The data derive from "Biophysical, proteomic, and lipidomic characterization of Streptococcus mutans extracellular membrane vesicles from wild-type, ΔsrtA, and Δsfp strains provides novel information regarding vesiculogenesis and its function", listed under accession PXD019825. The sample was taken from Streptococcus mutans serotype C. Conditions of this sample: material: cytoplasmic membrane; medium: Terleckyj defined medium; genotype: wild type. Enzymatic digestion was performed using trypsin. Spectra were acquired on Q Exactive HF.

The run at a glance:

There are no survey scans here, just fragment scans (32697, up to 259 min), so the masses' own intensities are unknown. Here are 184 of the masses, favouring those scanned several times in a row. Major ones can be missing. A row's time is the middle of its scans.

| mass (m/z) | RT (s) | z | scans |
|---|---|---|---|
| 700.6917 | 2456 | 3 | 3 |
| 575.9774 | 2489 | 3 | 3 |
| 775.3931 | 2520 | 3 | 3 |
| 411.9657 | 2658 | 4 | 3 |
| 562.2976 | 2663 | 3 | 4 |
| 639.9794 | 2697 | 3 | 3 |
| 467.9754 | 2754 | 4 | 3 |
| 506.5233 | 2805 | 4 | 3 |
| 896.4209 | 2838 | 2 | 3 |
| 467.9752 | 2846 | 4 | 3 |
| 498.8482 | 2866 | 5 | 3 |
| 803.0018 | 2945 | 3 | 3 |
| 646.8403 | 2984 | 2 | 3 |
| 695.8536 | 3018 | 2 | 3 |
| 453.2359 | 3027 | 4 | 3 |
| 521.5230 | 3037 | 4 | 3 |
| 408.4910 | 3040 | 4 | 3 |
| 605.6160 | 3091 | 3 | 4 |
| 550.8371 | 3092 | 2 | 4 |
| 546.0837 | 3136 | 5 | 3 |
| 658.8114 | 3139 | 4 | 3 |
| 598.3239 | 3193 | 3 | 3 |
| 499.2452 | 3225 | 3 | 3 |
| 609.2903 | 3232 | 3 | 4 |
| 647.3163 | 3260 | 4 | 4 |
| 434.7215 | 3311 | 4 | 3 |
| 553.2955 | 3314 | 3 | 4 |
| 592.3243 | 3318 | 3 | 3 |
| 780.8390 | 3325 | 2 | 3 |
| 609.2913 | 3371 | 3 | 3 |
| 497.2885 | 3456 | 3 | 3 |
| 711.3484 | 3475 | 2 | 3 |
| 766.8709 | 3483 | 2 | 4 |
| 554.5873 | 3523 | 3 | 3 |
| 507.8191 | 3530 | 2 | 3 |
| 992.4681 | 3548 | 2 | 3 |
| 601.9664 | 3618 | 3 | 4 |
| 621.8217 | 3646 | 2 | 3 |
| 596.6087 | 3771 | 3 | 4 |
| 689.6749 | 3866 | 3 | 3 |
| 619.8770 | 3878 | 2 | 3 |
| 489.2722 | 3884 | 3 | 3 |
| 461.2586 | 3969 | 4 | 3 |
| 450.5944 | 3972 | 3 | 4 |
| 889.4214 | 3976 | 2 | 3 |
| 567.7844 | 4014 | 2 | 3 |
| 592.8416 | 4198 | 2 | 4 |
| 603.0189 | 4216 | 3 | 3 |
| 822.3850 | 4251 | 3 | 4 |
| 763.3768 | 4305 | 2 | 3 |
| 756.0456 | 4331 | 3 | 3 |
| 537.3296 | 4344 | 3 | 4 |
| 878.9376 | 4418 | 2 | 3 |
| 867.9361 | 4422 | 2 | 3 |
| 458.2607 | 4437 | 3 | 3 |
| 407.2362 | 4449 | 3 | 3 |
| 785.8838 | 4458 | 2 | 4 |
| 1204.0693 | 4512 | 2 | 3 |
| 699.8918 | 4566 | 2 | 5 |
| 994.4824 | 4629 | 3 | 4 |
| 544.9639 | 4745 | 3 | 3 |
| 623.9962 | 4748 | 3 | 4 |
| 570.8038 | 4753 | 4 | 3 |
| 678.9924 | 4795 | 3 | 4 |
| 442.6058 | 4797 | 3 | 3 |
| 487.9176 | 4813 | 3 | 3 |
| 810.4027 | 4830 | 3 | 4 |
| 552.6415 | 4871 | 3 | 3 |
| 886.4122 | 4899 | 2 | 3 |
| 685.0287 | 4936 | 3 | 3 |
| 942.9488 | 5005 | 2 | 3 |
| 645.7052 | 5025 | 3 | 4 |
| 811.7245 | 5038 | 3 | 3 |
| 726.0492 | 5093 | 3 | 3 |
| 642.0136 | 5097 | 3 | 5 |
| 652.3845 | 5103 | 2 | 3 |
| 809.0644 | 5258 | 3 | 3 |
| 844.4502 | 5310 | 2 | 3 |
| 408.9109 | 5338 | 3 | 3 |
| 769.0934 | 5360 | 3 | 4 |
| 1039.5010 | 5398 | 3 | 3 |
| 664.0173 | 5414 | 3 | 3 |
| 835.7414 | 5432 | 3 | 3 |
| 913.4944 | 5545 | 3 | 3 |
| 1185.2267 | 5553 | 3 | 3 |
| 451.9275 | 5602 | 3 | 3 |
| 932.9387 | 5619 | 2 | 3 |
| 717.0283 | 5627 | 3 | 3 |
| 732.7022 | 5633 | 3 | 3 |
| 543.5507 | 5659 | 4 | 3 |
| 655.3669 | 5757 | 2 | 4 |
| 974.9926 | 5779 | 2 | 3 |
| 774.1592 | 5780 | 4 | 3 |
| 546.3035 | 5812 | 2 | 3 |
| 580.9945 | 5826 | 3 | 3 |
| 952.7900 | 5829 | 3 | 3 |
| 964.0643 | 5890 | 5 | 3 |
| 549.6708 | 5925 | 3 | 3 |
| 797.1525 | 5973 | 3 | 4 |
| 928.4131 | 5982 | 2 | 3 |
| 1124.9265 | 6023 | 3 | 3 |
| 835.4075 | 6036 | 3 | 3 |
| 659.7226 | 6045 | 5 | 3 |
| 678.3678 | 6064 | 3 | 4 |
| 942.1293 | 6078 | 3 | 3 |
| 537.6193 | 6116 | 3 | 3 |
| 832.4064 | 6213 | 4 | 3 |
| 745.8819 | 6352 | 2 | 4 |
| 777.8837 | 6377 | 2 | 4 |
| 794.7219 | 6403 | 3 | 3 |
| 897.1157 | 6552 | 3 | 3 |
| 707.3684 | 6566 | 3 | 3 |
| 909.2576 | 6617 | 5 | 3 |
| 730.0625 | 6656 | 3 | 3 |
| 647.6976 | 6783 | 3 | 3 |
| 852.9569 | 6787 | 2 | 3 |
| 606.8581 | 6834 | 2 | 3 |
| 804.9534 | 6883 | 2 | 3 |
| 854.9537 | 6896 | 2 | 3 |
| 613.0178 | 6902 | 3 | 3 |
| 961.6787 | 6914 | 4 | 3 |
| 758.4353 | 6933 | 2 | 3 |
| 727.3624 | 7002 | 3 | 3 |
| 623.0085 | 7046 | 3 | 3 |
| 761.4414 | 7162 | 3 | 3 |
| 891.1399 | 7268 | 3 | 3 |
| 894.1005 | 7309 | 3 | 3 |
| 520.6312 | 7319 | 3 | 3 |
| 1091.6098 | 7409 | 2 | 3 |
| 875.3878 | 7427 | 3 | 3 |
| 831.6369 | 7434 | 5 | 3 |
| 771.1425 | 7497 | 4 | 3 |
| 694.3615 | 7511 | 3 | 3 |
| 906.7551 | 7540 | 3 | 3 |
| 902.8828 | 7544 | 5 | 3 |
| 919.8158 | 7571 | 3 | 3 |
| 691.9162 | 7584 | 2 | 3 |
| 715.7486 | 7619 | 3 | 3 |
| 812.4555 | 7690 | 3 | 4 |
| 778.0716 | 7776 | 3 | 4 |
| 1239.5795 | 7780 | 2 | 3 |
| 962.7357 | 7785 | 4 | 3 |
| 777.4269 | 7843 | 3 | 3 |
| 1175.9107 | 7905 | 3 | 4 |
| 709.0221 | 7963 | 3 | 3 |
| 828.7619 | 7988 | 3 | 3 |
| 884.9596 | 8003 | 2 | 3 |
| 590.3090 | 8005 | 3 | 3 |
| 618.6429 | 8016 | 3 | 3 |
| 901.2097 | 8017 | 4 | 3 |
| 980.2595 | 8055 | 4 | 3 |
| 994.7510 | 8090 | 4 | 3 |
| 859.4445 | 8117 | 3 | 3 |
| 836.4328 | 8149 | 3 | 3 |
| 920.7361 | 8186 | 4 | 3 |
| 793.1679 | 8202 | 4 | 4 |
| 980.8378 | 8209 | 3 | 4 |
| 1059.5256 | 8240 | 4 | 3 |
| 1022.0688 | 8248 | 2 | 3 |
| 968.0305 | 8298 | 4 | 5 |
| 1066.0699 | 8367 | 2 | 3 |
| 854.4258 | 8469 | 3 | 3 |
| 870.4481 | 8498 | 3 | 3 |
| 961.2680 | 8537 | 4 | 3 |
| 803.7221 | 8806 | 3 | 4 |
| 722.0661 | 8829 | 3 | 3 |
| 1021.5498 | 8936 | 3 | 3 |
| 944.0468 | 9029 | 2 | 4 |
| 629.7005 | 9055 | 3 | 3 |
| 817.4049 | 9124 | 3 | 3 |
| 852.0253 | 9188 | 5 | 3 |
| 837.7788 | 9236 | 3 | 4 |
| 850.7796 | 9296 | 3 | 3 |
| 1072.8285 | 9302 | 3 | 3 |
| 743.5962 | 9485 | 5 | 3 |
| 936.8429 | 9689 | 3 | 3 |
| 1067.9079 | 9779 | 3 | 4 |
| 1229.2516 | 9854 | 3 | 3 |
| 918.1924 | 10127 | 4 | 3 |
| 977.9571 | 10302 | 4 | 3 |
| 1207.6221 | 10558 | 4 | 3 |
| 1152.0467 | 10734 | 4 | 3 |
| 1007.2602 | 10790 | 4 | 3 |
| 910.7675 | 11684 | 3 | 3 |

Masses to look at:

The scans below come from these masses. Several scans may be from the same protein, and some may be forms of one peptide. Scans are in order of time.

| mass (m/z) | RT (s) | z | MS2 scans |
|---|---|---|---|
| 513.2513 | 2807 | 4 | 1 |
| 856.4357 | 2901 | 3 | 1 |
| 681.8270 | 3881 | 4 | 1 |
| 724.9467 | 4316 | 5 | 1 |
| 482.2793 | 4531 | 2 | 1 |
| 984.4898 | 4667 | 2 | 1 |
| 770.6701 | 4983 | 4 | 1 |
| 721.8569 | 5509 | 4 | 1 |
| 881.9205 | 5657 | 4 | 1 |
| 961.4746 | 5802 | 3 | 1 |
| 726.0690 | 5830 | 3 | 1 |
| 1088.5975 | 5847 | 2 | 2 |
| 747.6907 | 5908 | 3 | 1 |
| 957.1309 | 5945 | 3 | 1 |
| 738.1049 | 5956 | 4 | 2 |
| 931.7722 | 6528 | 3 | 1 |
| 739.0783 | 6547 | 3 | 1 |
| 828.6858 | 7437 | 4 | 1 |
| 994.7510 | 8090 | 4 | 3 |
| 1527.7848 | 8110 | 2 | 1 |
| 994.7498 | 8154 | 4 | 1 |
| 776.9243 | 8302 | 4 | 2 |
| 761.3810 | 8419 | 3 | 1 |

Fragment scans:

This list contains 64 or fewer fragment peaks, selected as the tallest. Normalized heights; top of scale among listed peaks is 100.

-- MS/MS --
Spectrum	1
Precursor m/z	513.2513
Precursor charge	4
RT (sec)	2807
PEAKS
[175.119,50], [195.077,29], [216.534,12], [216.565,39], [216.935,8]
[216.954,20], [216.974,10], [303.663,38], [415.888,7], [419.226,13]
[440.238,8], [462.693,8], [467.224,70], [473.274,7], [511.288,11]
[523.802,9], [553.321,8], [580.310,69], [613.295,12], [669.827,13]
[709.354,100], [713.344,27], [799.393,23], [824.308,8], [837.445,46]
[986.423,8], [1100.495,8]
Candidates, best first: {"NPNDSRTDEALKEIYER": "good, 90%"}
Fragment assignments: 709.354 (y5) | 467.224 (y3) | 580.310 (y4) | 175.119 (y1) | 837.445 (y6) | 195.077 (b2-17) | 419.226 (y6^2+) | 511.288 (y8^2+)

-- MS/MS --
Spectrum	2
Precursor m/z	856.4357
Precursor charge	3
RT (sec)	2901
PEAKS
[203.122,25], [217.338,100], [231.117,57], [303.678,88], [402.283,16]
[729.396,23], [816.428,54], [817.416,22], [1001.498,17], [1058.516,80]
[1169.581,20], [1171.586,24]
Candidates, best first: {"VMAPNDPDRTVTVIGNASPDDKVR": "good, 90%"}
Fragment assignments: 1058.516 (y10) | 231.117 (b2) | 816.428 (y7) | 203.122 (a2) | 1171.586 (y11) | 729.396 (y6) | 1001.498 (y9) | 402.283 (y3)

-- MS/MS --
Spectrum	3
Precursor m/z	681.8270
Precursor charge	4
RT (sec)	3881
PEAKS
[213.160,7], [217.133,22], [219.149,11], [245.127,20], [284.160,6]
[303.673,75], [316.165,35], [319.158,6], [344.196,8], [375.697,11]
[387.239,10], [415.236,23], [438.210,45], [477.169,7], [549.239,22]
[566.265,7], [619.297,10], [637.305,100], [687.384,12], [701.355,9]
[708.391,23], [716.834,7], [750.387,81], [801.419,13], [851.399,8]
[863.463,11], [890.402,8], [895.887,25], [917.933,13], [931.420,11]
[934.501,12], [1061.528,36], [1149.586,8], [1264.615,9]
Candidates, best first: {"APFVGTGMEYQAAHDSGAAIIAQHN[Ammonia-loss]GK": "speculative, 35%"}
Fragment assignments: 637.305 (y6) | 750.387 (y7) | 438.210 (y4) | 316.165 (b3) | 895.887 (b18^2+) | 415.236 (b4) | 217.133 (int PF-28) | 549.239 (y5-17) | 245.127 (int PF) | 917.933 (y18^2+) | 934.501 (y9) | 375.697 (y7^2+) | 931.420 (b19^2+) | 863.463 (y8) | 387.239 (a4) | 701.355 (y14^2+) | 1264.615 (y13) | 1149.586 (y12) | 890.402 (b9) | 344.196 (int PFV) | 566.265 (y5) | 319.158 (y6^2+)

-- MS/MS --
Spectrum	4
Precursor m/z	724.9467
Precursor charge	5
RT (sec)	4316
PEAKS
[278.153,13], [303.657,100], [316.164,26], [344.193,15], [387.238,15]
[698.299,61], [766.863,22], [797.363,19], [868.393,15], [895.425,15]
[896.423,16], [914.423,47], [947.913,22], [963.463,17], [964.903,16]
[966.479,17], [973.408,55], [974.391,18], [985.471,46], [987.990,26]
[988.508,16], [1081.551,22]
Candidates, best first: {"APFVGTGMEYQAAHDSGAAIIAQHN[Deamidated]GKVVYSDADK as its M+1 isotope": "tentative, 55%"}
Fragment assignments: 698.299 (y6) | 316.164 (b3) | 1081.551 (y10) | 766.863 (y14^2+) | 797.363 (y7) | 896.423 (y8) | 344.193 (int PFV)

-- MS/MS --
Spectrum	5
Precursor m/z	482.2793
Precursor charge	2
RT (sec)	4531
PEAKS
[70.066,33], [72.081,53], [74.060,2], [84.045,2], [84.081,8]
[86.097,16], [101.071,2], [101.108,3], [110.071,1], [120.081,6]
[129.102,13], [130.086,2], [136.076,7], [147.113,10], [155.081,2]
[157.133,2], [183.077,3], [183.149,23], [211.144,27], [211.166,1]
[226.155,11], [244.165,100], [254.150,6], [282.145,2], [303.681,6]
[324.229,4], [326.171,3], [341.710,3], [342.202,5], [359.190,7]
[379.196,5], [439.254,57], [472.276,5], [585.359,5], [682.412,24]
Candidates, best first: {"[Gln->pyro-Glu]-QAVPLIDPK": "firm, 99%"}
Fragment assignments: 244.165 (y2) | 439.254 (int PLID) | 72.081 (immonium V) | 70.066 (immonium P) | 211.144 (int PL) | 682.412 (y6) | 183.149 (int PL-28) | 86.097 (immonium L/I) | 129.102 (y1-18) | 226.155 (y2-18) | 147.113 (y1) | 84.081 (immonium K-17) | 359.190 (y3) | 254.150 (a3) | 585.359 (y5) | 342.202 (int LID) | 379.196 (b4) | 472.276 (y4) | 324.229 (int PLI) | 183.077 (b2) | 341.710 (y6^2+) | 326.171 (int IDP) | 101.108 (immonium K) | 155.081 (a2) | 130.086 (y1-17) | 282.145 (b3) | 84.045 (a1) | 101.071 (immonium Q)

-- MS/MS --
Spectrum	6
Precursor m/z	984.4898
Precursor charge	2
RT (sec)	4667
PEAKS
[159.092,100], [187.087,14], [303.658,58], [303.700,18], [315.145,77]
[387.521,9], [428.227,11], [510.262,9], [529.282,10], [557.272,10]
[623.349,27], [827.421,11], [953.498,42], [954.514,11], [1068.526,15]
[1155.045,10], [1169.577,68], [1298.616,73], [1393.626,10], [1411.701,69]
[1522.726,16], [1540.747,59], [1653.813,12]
Candidates, best first: {"GAWLELETDSKDIAYTR": "firm, 99%"}
Fragment assignments: 159.092 (immonium W) | 315.145 (b3) | 1298.616 (y11) | 1411.701 (y12) | 1169.577 (y10) | 1540.747 (y13) | 953.498 (y8) | 623.349 (y5) | 1522.726 (y13-18) | 1068.526 (y9) | 1653.813 (y14) | 428.227 (b4) | 827.421 (y14^2+) | 557.272 (b5) | 510.262 (y4)

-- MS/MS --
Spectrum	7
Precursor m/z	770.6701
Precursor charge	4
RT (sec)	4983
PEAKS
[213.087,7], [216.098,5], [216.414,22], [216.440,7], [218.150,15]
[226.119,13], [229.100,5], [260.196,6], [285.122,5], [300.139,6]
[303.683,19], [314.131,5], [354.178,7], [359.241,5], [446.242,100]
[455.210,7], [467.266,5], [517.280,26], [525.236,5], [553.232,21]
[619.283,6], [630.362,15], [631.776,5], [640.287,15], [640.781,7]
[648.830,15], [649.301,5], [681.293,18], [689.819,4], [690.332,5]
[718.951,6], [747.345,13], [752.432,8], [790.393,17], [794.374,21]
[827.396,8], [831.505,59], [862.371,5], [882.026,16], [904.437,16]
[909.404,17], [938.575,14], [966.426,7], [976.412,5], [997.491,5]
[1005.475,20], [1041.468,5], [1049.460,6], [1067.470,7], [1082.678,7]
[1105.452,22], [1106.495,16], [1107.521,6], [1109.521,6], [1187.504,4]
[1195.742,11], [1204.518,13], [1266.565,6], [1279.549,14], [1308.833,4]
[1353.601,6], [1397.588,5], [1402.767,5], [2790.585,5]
Candidates, best first: {"ERM[Oxidation]SVQDNEVLTPQQIINIRPVTAAIK": "firm, 99%"}
Fragment assignments: 831.505 (y15^2+) | 1105.452 (b9) | 553.232 (b9^2+) | 882.026 (y16^2+) | 938.575 (y17^2+) | 747.345 (b6) | 1204.518 (b10) | 1195.742 (y11) | 1082.678 (y10) | 354.178 (int PQQ) | 619.283 (b5) | 260.196 (y2) | 718.951 (y13^2+) | 976.412 (b8) | 862.371 (b7) | 1308.833 (y12) | 1187.504 (b10-17)

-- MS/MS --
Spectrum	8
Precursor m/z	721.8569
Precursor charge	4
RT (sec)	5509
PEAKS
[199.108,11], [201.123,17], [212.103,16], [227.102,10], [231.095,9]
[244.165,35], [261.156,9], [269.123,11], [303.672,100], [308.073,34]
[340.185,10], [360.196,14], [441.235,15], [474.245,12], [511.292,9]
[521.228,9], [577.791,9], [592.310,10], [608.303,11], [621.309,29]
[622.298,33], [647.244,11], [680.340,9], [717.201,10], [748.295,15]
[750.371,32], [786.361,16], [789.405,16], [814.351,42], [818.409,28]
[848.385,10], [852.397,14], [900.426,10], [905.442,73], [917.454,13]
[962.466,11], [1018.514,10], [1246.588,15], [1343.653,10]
Candidates, best first: {"M[Oxidation]C[Carbamidomethyl]PIETPEGPNIGLINNLSSYGHLNK": "good, 90%"}
Fragment assignments: 905.442 (y8) | 308.073 (b2) | 818.409 (y7) | 748.295 (b6) | 1246.588 (y11) | 269.123 (int GPN) | 608.303 (int PEGPNI) | 647.244 (b5) | 340.185 (y9^3+) | 1018.514 (y9) | 680.340 (y12^2+) | 261.156 (y2) | 511.292 (y4)

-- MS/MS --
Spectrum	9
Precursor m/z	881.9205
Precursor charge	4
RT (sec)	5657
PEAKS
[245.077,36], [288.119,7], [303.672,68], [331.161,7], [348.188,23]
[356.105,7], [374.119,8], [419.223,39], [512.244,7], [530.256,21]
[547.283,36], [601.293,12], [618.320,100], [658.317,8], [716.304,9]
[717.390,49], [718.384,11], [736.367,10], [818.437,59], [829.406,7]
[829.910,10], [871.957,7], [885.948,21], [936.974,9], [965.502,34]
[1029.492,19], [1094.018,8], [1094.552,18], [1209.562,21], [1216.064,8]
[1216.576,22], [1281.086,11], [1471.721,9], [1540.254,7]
Candidates, best first: {"VDRETGKVTNEIEWLTADEEDEFTVAQANSK": "firm, 99%"}
Fragment assignments: 618.320 (y6) | 818.437 (y8) | 717.390 (y7) | 419.223 (y4) | 547.283 (y5) | 245.077 (int DE) | 965.502 (y9) | 348.188 (y3) | 1216.576 (b21^2+ 13C) | 1209.562 (y11) | 530.256 (y5-17) | 885.948 (b15^2+) | 1029.492 (b18^2+) | 1094.552 (y10) | 601.293 (b5) | 829.910 (b14^2+ 13C) | 736.367 (b13^2+) | 1471.721 (b13) | 1216.064 (b21^2+) | 374.119 (int DEE) | 658.317 (b6) | 1094.018 (b19^2+) | 829.406 (b14^2+) | 356.105 (int DEE-18) | 288.119 (int ETG) | 331.161 (y3-17)

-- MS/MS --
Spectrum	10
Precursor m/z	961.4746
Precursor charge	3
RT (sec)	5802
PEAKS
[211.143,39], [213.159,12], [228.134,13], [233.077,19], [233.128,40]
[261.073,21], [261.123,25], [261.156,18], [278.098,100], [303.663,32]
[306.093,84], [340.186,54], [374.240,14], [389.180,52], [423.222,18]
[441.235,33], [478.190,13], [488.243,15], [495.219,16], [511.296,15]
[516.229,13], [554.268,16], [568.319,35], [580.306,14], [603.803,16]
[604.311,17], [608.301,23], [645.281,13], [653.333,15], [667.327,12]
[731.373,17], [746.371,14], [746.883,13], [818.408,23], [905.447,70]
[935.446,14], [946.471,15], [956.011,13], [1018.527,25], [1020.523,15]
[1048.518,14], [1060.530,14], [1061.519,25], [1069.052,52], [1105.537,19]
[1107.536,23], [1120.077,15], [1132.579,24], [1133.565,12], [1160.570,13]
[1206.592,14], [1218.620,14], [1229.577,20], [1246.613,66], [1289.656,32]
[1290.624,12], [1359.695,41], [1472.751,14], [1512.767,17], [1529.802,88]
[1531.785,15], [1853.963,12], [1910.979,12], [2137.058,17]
Compared with scan 8, the neutral mass is about 2.00 Da lighter. Shared peaks include that scan's y2, y4, y7, y8, y9 and y11.
Candidates, best first: {"MC[Propionamide]PIETPEGPNIGLINNLSSYGHLNK": "fair, 70%"}
Fragment assignments: 278.098 (a2) | 1529.802 (y14) | 306.093 (b2) | 905.447 (y8) | 1246.613 (y11) | 340.186 (int PIE) | 1069.052 (y20^2+) | 1359.695 (y12) | 211.143 (int PI) | 568.319 (y5) | 441.235 (int PIET) | 1018.527 (y9) | 1132.579 (y10) | 818.408 (y7) | 608.301 (int PEGPNI) | 1229.577 (y11-17) | 261.156 (y2) | 731.373 (y6) | 1512.767 (y14-17) | 495.219 (int PEGPN) | 511.296 (y4) | 1020.523 (y19^2+) | 1060.530 (y20-17^2+) | 374.240 (y3) | 516.229 (b4) | 645.281 (b5) | 956.011 (y18^2+) | 228.134 (int NI) | 1853.963 (y17) | 1910.979 (y18) | 667.327 (int PIETPE)

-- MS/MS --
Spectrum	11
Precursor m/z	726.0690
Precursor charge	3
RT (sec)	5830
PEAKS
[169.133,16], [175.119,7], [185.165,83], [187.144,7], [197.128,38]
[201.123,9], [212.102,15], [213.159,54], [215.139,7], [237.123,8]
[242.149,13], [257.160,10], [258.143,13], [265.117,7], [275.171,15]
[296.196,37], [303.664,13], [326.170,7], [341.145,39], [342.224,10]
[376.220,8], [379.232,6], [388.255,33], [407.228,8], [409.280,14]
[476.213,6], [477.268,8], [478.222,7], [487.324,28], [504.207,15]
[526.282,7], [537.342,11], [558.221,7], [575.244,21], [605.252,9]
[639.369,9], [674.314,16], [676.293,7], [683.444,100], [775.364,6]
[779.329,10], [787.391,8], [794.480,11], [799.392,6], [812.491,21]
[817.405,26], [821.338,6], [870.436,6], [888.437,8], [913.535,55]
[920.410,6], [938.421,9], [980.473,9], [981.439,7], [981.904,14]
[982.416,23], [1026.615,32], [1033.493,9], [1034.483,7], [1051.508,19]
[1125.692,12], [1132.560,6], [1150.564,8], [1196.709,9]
Candidates, best first: {"IVYTPNEYAVLTEPVVLQK": "firm, 99%"}
Fragment assignments: 683.444 (y6) | 185.165 (a2) | 913.535 (y8) | 213.159 (b2) | 341.145 (int PNE) | 197.128 (int PV) | 296.196 (int PVV) | 388.255 (y3) | 1026.615 (y9) | 487.324 (y4) | 817.405 (b7) | 575.244 (int PNEYA) | 812.491 (y7) | 1051.508 (b9) | 169.133 (int PV-28) | 674.314 (int PNEYAV) | 504.207 (int PNEY) | 275.171 (y2) | 212.102 (int PN) | 409.280 (int PVVL) | 242.149 (int LQ) | 258.143 (y2-17) | 1125.692 (y10) | 537.342 (int PVVLQ) | 794.480 (y7-18) | 257.160 (y2-18) | 342.224 (y6^2+) | 980.473 (b8) | 1196.709 (y11) | 1033.493 (b9-18) | 1150.564 (b10) | 376.220 (b3) | 477.268 (b4) | 237.123 (int YT-28) | 187.144 (int LT-28) | 326.170 (int EPV) | 1034.483 (b9-17) | 265.117 (int YT) | 215.139 (int LT) | 799.392 (b7-18) | 1132.560 (b10-18) | 476.213 (int YTPN)

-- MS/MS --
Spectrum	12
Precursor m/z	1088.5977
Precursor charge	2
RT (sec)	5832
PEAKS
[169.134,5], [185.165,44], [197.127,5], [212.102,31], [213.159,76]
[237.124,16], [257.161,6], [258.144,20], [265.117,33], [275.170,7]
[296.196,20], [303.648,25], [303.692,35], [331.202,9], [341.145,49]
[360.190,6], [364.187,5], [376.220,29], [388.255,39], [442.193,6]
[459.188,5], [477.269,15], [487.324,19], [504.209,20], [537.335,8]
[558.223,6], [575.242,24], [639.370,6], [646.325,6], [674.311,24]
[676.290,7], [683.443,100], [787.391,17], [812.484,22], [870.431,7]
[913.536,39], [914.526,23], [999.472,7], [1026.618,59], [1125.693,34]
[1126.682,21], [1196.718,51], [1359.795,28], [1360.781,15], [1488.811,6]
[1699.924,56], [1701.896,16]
The same neutral mass as scan 11, at another charge and at about the same time. The peaks in common include scan 11's y3, y4, y6, y7, y8, y9, y10 and y11.
Candidates, best first: {"IVYTPNEYAVLTEPVVLQK": "firm, 99%"}
Fragment assignments: 683.443 (y6) | 213.159 (b2) | 1026.618 (y9) | 1699.924 (y15) | 1196.718 (y11) | 341.145 (int PNE) | 185.165 (a2) | 913.536 (y8) | 388.255 (y3) | 1125.693 (y10) | 265.117 (int YT) | 212.102 (int PN) | 376.220 (b3) | 1359.795 (y12) | 674.311 (int PNEYAV) | 575.242 (int PNEYA) | 812.484 (y7) | 504.209 (int PNEY) | 296.196 (int PVV) | 258.144 (y2-17) | 487.324 (y4) | 237.124 (int YT-28) | 477.269 (b4) | 537.335 (int PVVLQ) | 275.170 (y2) | 442.193 (int TPNE) | 1488.811 (y13) | 257.161 (y2-18) | 364.187 (int VYT) | 197.127 (int PV) | 169.134 (int PV-28)

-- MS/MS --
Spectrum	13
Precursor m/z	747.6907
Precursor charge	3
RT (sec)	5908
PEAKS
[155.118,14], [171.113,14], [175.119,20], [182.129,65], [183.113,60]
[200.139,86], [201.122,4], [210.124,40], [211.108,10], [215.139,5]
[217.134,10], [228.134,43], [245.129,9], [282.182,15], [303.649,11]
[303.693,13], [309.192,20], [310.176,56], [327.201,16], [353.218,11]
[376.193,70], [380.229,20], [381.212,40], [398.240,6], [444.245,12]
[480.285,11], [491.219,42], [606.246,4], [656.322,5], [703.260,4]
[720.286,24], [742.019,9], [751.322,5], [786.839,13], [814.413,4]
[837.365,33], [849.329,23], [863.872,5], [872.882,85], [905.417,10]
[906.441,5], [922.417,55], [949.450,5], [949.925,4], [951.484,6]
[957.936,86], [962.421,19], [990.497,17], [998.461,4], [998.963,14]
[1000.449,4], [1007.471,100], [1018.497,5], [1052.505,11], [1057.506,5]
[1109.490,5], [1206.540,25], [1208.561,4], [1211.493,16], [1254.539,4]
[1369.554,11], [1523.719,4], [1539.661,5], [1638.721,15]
Candidates, best first: unknown

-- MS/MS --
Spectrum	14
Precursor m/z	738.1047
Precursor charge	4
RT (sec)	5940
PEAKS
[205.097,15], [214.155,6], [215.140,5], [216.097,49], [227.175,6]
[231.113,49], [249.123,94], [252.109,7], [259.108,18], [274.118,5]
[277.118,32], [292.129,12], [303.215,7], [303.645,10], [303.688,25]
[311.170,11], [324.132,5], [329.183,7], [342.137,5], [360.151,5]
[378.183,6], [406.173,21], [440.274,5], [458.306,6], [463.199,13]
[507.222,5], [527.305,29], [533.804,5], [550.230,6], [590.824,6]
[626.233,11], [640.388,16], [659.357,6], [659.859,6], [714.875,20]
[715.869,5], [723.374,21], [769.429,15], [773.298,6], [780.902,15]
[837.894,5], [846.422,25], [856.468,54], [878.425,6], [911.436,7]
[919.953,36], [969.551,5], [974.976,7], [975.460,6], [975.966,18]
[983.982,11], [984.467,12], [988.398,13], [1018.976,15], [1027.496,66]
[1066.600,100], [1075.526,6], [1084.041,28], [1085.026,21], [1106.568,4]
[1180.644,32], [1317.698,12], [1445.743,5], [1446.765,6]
Candidates, best first: {"EFFGSSQLSQFMDQHNPLSELSHKR": "firm, 99%"}
Fragment assignments: 1066.600 (y9) | 249.123 (a2) | 1027.496 (y17^2+) | 856.468 (y7) | 216.097 (int SQ) | 919.953 (y15^2+) | 1180.644 (y10) | 277.118 (b2) | 527.305 (y4) | 1084.041 (y18^2+) | 846.422 (y14^2+) | 723.374 (y12^2+) | 406.173 (b3-18) | 714.875 (y12-17^2+) | 259.108 (b2-18) | 640.388 (y5) | 780.902 (y13^2+) | 1018.976 (y17-17^2+) | 769.429 (y6) | 205.097 (int FG) | 463.199 (b4-18) | 292.129 (int FGS) | 1317.698 (y11) | 983.982 (y16^2+) | 311.170 (int SQL-18) | 329.183 (int SQL) | 252.109 (int HN) | 303.215 (y2) | 974.976 (y16-18^2+) | 911.436 (y15-17^2+) | 975.460 (y16-17^2+) | 590.824 (y10^2+) | 659.859 (y11^2+ 13C) | 659.357 (y11^2+) | 1075.526 (y18-17^2+) | 550.230 (b5-18) | 969.551 (y8) | 1445.743 (y12) | 360.151 (int GSSQ) | 440.274 (y3) | 274.118 (int FGS-18) | 533.804 (y9^2+) | 837.894 (y14-17^2+)

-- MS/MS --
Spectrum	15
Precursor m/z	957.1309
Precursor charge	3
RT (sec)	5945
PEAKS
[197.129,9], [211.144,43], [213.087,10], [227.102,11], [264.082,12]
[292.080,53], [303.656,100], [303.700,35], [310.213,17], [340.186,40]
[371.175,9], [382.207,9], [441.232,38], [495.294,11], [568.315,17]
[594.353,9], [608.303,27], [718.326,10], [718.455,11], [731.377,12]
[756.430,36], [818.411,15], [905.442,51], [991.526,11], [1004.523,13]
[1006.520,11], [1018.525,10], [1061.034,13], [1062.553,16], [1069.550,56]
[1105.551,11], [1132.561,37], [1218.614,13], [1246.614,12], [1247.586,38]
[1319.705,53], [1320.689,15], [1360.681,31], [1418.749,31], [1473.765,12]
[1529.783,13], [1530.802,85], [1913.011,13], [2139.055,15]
Relative to scan 8, the neutral mass is about 15.03 Da lighter. The peaks in common include scan 8's y7, y8 and y9.
Candidates, best first: {"MC[Carbamidomethyl]PIETPEGPNIGLIN[Deamidated]NLSSYGHLNK": "good, 85%", "MC[Carbamidomethyl]PIETPEGPNIGLINN[Deamidated]LSSYGHLNK": "speculative, 5%"}
Same sequence; the site is what is uncertain.
Fragment assignments for the leading candidate: 1530.802 (y14) | 1069.550 (y20^2+) | 292.080 (b2) | 905.442 (y8) | 211.144 (int PI) | 340.186 (int PIE) | 1247.586 (y11) | 441.232 (int PIET) | 1132.561 (y10) | 1360.681 (y12) | 608.303 (int PEGPNI) | 568.315 (y5) | 818.411 (y7) | 1061.034 (y20-17^2+) | 1473.765 (y13) | 731.377 (y6) | 264.082 (a2) | 227.102 (int PE) | 1018.525 (y9) | 371.175 (int C[Carbamidomethyl]PI) | 382.207 (int GPNI)

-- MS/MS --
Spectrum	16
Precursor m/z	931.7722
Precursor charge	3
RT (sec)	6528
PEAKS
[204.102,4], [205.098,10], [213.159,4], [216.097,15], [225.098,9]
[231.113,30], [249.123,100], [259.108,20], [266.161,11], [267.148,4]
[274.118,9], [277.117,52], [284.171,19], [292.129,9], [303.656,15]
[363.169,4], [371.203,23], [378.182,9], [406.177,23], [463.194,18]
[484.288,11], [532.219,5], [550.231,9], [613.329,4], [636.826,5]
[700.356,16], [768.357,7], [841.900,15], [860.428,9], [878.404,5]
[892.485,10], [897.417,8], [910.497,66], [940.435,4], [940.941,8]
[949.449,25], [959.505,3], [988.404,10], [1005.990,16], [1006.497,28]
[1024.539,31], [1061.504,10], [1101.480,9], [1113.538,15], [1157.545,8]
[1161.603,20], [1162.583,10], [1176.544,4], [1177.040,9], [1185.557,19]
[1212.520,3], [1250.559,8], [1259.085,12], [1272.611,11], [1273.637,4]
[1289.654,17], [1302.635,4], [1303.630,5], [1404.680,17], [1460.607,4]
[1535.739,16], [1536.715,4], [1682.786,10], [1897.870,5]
Against scan 14, the neutral mass is about 156.09 Da lighter. Recurring here: scan 14's b2. Shifted by that mass: that scan's y4 to 371.203 (y3 here), y5 to 484.288 (y4 here), y6 to 613.329 (y5 here), y9 to 910.497 (y8 here), y10 to 1024.539 (y9 here).
Candidates, best first: {"EFFGSSQLSQFMDQHNPLSELSHK": "firm, 99%"}
Fragment assignments: 249.123 (a2) | 910.497 (y8) | 277.117 (b2) | 1024.539 (y9) | 1006.497 (y17^2+ 13C) | 949.449 (y16^2+) | 371.203 (y3) | 406.177 (b3-18) | 259.108 (b2-18) | 1161.603 (y10) | 284.171 (y2) | 1185.557 (y21^2+) | 463.194 (b4-18) | 1404.680 (y12) | 1289.654 (y11) | 1005.990 (y17^2+) | 700.356 (y6) | 1535.739 (y13) | 841.900 (y14^2+) | 216.097 (int SQ) | 1113.538 (y19^2+) | 1259.085 (y22^2+) | 266.161 (y2-18) | 484.288 (y4) | 1272.611 (y11-17) | 892.485 (y8-18) | 1682.786 (y14) | 1061.504 (y18-17^2+) | 205.098 (int FG) | 225.098 (int SH) | 1177.040 (y21-17^2+) | 292.129 (int FGS) | 550.231 (b5-18) | 274.118 (int FGS-18) | 1250.559 (y22-17^2+) | 897.417 (y15-17^2+) | 940.941 (y16-17^2+) | 768.357 (y13^2+) | 636.826 (y11-17^2+) | 878.404 (b8-18) | 1897.870 (y16) | 940.435 (y16-18^2+) | 267.148 (y2-17) | 613.329 (y5) | 1176.544 (y21-18^2+)

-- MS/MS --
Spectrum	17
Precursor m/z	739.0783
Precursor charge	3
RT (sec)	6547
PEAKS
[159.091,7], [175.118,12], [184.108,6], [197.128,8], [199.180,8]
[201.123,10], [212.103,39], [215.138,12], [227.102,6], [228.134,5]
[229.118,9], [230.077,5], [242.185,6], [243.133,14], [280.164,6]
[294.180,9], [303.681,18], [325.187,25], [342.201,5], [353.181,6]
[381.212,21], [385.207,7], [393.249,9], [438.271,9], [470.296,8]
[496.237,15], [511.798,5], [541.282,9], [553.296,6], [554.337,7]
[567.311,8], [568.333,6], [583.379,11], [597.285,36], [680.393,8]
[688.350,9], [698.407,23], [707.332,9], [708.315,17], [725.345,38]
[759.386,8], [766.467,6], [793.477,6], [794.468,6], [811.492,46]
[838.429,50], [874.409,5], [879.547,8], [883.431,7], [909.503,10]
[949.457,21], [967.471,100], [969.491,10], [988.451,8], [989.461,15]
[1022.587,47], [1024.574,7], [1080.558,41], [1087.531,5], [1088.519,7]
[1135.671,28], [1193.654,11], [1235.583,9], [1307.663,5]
Candidates, best first: {"IKEVLDLPNLIEIQTDSFK": "firm, 99%"}
Fragment assignments: 967.471 (y8) | 838.429 (y7) | 1022.587 (b9) | 811.492 (b7) | 1080.558 (y9) | 212.103 (int PN) | 725.345 (y6) | 597.285 (y5) | 1135.671 (b10) | 325.187 (int LPN) | 698.407 (b6) | 381.212 (y3) | 949.457 (y8-18) | 708.315 (y6-17) | 496.237 (y4) | 243.133 (int IE) | 215.138 (int IE-28) | 583.379 (b5) | 201.123 (int EV-28) | 909.503 (b16-17^2+) | 294.180 (y2) | 438.271 (int LPNL) | 707.332 (y6-18) | 229.118 (int EV) | 680.393 (b6-18) | 470.296 (b4) | 567.311 (int PNLIE) | 242.185 (b2) | 568.333 (b10^2+) | 794.468 (b7-17) | 184.108 (int PN-28) | 793.477 (b7-18) | 228.134 (int NL) | 511.798 (b9^2+) | 342.201 (int EVL)
Probable co-eluting peptide: NDPELGKYWASLGDGIFVNDAFGTAHR [z=4] - 175.118 (y1) | 230.077 (b2) | 541.282 (y5) | 688.350 (y6) | 759.386 (y7) | 874.409 (y8) | 988.451 (y9) | 1087.531 (y10)

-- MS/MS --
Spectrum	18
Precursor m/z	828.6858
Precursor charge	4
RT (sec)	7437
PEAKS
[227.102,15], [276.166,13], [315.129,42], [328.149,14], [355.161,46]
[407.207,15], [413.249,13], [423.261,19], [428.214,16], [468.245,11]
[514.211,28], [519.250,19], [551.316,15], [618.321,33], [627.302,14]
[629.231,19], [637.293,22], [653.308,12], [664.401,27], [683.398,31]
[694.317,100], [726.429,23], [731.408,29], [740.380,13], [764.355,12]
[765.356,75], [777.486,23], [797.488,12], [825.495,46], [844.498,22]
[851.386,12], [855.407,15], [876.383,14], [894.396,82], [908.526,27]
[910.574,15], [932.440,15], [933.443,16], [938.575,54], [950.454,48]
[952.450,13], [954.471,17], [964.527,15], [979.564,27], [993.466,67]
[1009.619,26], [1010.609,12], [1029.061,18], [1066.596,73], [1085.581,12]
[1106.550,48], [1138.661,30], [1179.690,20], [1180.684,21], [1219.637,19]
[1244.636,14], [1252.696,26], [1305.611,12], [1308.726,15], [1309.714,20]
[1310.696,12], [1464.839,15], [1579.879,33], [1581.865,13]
Candidates, best first: {"TRLLNQVIAENLVDPETGEILVEAGTEMTR": "firm, 99%"}
Fragment assignments: 694.317 (y6) | 894.396 (y8) | 765.356 (y7) | 993.466 (y9) | 938.575 (b8) | 1106.550 (y10) | 825.495 (b7) | 315.129 (int AEN) | 1579.879 (b14) | 683.398 (b12^2+) | 1138.661 (b10) | 514.211 (int PETGE) | 1009.619 (b9) | 1252.696 (b11) | 726.429 (b6) | 637.293 (y5) | 1309.714 (b24^2+) | 1219.637 (y11) | 428.214 (int IAEN) | 407.207 (y3) | 227.102 (int PE) | 1464.839 (b13) | 328.149 (int PET) | 627.302 (int PETGEI) | 876.383 (y8-18) | 276.166 (y2) | 413.249 (b7^2+)
Probable co-eluting peptide: VSANGKEYTPQEISAMILQYLK [z=3] - 423.261 (y3) | 551.316 (y4) | 664.401 (y5) | 777.486 (y6) | 908.526 (y7) | 950.454 (b9) | 979.564 (y8) | 1066.596 (y9) | 1308.726 (y11)

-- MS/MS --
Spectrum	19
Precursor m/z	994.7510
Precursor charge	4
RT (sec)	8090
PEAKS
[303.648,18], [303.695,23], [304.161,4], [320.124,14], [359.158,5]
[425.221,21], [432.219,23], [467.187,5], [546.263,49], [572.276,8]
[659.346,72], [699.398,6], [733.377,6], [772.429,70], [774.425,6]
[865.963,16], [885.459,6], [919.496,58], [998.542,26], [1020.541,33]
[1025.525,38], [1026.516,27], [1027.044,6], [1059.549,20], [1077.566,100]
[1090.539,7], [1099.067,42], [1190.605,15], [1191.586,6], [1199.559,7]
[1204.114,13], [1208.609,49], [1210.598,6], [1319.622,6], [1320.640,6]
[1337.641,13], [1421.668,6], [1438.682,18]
Candidates, best first: {"LINKETGEIKTQEVFFGDFPLMTEMGTFIINGAER": "firm, 99%"}
Fragment assignments: 1077.566 (y10) | 659.346 (y6) | 772.429 (y7) | 919.496 (y8) | 1208.609 (y11) | 546.263 (y5) | 1099.067 (b19^2+) | 1025.525 (b18^2+) | 1020.541 (y9) | 998.542 (b9) | 432.219 (y4) | 1059.549 (y10-18) | 1438.682 (y13) | 865.963 (b15^2+) | 1190.605 (y11-18) | 320.124 (int FGD) | 1337.641 (y12) | 1204.114 (b21^2+) | 572.276 (int PLMTE) | 1090.539 (b19-17^2+) | 1421.668 (y13-17) | 1191.586 (y11-17) | 1320.640 (y12-17) | 885.459 (b8) | 1319.622 (y12-18) | 699.398 (b6) | 359.158 (int TQE) | 304.161 (y2)

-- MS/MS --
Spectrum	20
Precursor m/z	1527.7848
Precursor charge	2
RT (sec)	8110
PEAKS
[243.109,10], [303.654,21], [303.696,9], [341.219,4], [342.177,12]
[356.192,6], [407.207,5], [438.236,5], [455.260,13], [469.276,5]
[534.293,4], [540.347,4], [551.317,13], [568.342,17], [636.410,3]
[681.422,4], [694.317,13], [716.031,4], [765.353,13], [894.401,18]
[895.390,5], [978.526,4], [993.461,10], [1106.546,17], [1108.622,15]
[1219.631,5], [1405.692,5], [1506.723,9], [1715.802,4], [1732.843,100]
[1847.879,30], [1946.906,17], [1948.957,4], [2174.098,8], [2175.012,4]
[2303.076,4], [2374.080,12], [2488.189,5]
Against scan 18, this peptide measures about 257.16 Da lighter. Shared peaks include scan 18's y3, y6, y7, y8, y9, y10 and y11. Moved by the same mass: that scan's b6 to 469.276 (b4 here), b7 to 568.342 (b5 here), b8 to 681.422 (b6 here).
Candidates, best first: {"LLNQVIAENLVDPETGEILVEAGTEMTR": "firm, 99%"}
Fragment assignments: 1732.843 (y16) | 1847.879 (y17) | 894.401 (y8) | 1946.906 (y18) | 1106.546 (y10) | 568.342 (b5) | 1108.622 (b10) | 455.260 (int LNQV) | 765.353 (y7) | 551.317 (b5-17) | 694.317 (y6) | 342.177 (int NQV) | 243.109 (int NQ) | 993.461 (y9) | 1506.723 (y14) | 2174.098 (y20) | 356.192 (int LNQ) | 407.207 (y3) | 469.276 (b4) | 1219.631 (y11) | 1405.692 (y13) | 2303.076 (y21) | 681.422 (b6) | 1715.802 (y16-17) | 540.347 (a5) | 341.219 (b3) | 978.526 (b9-17)

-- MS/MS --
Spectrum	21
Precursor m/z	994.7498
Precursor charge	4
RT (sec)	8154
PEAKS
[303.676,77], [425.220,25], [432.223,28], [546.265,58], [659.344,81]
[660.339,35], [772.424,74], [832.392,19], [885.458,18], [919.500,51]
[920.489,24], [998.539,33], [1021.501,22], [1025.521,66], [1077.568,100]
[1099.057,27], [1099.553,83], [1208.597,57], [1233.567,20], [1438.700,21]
Same precursor as scan 19. Recurring here: that scan's y4, y5, y6, y7, y8, y10, y11 and y13.
Candidates, best first: {"LINKETGEIKTQEVFFGDFPLMTEMGTFIINGAER": "good, 90%"}
Fragment assignments: 1077.568 (y10) | 659.344 (y6) | 772.424 (y7) | 1025.521 (b18^2+) | 546.265 (y5) | 1208.597 (y11) | 919.500 (y8) | 998.539 (b9) | 432.223 (y4) | 1099.057 (b19^2+) | 1021.501 (y18^2+) | 1438.700 (y13) | 885.458 (b8)

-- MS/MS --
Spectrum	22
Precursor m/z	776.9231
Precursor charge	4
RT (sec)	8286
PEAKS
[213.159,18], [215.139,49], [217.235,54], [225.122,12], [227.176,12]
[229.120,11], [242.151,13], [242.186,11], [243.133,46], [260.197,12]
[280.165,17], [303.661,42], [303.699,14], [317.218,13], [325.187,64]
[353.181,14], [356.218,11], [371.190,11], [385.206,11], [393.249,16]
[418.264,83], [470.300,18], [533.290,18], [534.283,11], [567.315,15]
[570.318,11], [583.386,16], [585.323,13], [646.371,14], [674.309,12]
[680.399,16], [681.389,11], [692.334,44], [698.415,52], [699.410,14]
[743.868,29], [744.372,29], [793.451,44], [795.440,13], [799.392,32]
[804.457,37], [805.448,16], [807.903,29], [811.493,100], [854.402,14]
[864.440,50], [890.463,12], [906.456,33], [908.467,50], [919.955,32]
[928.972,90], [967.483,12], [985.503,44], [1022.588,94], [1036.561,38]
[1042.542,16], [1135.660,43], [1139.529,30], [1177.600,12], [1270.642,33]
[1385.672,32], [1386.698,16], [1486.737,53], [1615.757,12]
Against scan 17, the neutral mass is about 889.45 Da heavier. Recurring here: scan 17's b2, b4, b5, b6, b7, b9 and b10. Moved by the same mass: scan 17's y4 to 1385.672 (y12 here), y5 to 1486.737 (y13 here).
Candidates, best first: {"IKEVLDLPNLIEIQTDSFKDFLDTGLK": "firm, 99%"}
Fragment assignments: 811.493 (b7) | 1022.588 (b9) | 928.972 (y16^2+) | 418.264 (y4) | 325.187 (int LPN) | 1486.737 (y13) | 698.415 (b6) | 864.440 (y15^2+) | 908.467 (y8) | 215.139 (int IE-28) | 243.133 (int IE) | 793.451 (y7) | 985.503 (y17^2+) | 1135.660 (b10) | 1036.561 (y9) | 1385.672 (y12) | 799.392 (y14-17^2+) | 919.955 (y16-18^2+) | 744.372 (y13^2+ 13C) | 807.903 (y14^2+) | 743.868 (y13^2+) | 213.159 (int VL) | 533.290 (y5) | 470.300 (b4) | 583.386 (b5) | 680.399 (b6-18) | 567.315 (int PNLIE) | 353.181 (int EIQ-18) | 646.371 (y6) | 317.218 (y3) | 242.151 (int IQ) | 225.122 (int IE-18) | 227.176 (int LI) | 890.463 (y8-18) | 260.197 (y2) | 371.190 (int EIQ) | 242.186 (b2) | 681.389 (b6-17) | 229.120 (int EV) | 356.218 (int LIE)

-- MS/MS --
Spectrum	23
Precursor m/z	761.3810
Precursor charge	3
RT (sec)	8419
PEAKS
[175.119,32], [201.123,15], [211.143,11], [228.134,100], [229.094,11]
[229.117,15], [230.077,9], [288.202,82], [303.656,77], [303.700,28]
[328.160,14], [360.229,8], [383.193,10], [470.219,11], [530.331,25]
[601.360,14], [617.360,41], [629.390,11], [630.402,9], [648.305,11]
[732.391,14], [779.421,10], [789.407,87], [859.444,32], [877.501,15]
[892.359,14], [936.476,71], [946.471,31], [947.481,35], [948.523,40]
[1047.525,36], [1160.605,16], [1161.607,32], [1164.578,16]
Candidates, best first: {"ALGFSGDDEIIDIFGDSE[Methyl]LVR": "tentative, 40%"}
Fragment assignments: 789.407 (y7) | 936.476 (y8) | 617.360 (y5) | 175.119 (y1) | 530.331 (y4) | 1164.578 (y10) | 892.359 (b9) | 732.391 (y6) | 648.305 (b7)

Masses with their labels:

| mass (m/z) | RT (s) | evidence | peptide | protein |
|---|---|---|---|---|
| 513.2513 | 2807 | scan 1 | NPNDSRTDEALKEIYER | rpoB |
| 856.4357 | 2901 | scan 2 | VMAPNDPDRTVTVIGNASPDDKVR | rpoB |
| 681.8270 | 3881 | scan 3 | APFVGTGMEYQAAHDSGAAIIAQHN[Ammonia-loss]GK (only a guess) | rpoB, if the peptide is right |
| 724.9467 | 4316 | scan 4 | APFVGTGMEYQAAHDSGAAIIAQHN[Deamidated]GKVVYSDADK as its M+1 isotope (uncertain) | rpoB, if the peptide is right |
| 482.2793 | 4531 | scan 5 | [Gln->pyro-Glu]-QAVPLIDPK | rpoB |
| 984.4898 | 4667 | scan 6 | GAWLELETDSKDIAYTR | rpoB |
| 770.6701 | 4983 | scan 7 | ERM[Oxidation]SVQDNEVLTPQQIINIRPVTAAIK | rpoB |
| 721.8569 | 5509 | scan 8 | M[Oxidation]C[Carbamidomethyl]PIETPEGPNIGLINNLSSYGHLNK | rpoB |
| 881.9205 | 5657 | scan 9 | VDRETGKVTNEIEWLTADEEDEFTVAQANSK | rpoB |
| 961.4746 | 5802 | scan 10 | MC[Propionamide]PIETPEGPNIGLINNLSSYGHLNK (uncertain) | rpoB, if the peptide is right |
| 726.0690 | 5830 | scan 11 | IVYTPNEYAVLTEPVVLQK | rpoB |
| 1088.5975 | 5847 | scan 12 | IVYTPNEYAVLTEPVVLQK | rpoB |
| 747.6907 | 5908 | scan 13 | no label | - |
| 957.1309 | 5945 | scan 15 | MC[Carbamidomethyl]PIETPEGPNIGLIN[Deamidated]NLSSYGHLNK (site uncertain) | rpoB |
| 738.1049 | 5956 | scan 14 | EFFGSSQLSQFMDQHNPLSELSHKR | rpoB |
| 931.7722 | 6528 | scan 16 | EFFGSSQLSQFMDQHNPLSELSHK | rpoB |
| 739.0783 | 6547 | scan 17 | IKEVLDLPNLIEIQTDSFK | rpoB |
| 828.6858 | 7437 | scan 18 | TRLLNQVIAENLVDPETGEILVEAGTEMTR | rpoB |
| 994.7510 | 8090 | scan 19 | LINKETGEIKTQEVFFGDFPLMTEMGTFIINGAER | rpoB |
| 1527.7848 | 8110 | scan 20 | LLNQVIAENLVDPETGEILVEAGTEMTR | rpoB |
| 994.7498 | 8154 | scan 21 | LINKETGEIKTQEVFFGDFPLMTEMGTFIINGAER | rpoB |
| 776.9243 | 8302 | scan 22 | IKEVLDLPNLIEIQTDSFKDFLDTGLK | rpoB |
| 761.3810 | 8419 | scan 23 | ALGFSGDDEIIDIFGDSE[Methyl]LVR (only a guess) | rpoB, if the peptide is right |

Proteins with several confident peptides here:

- Scans 1, 2, 5, 6, 7, 8, 9, 11, 12, 14, 15, 16, 17, 18, 19, 20, 21 and 22: 15 peptides of DNA-directed RNA polymerase subunit beta (rpoB, Q8DS46). These scans cover residues 20-46, 98-132, 167-183, 228-244, 288-317, 334-352, 355-378, 437-488, 518-543, 554-584 and 650-658 of its 1187 residues. Scans 3, 4, 10 and 23 may belong here too.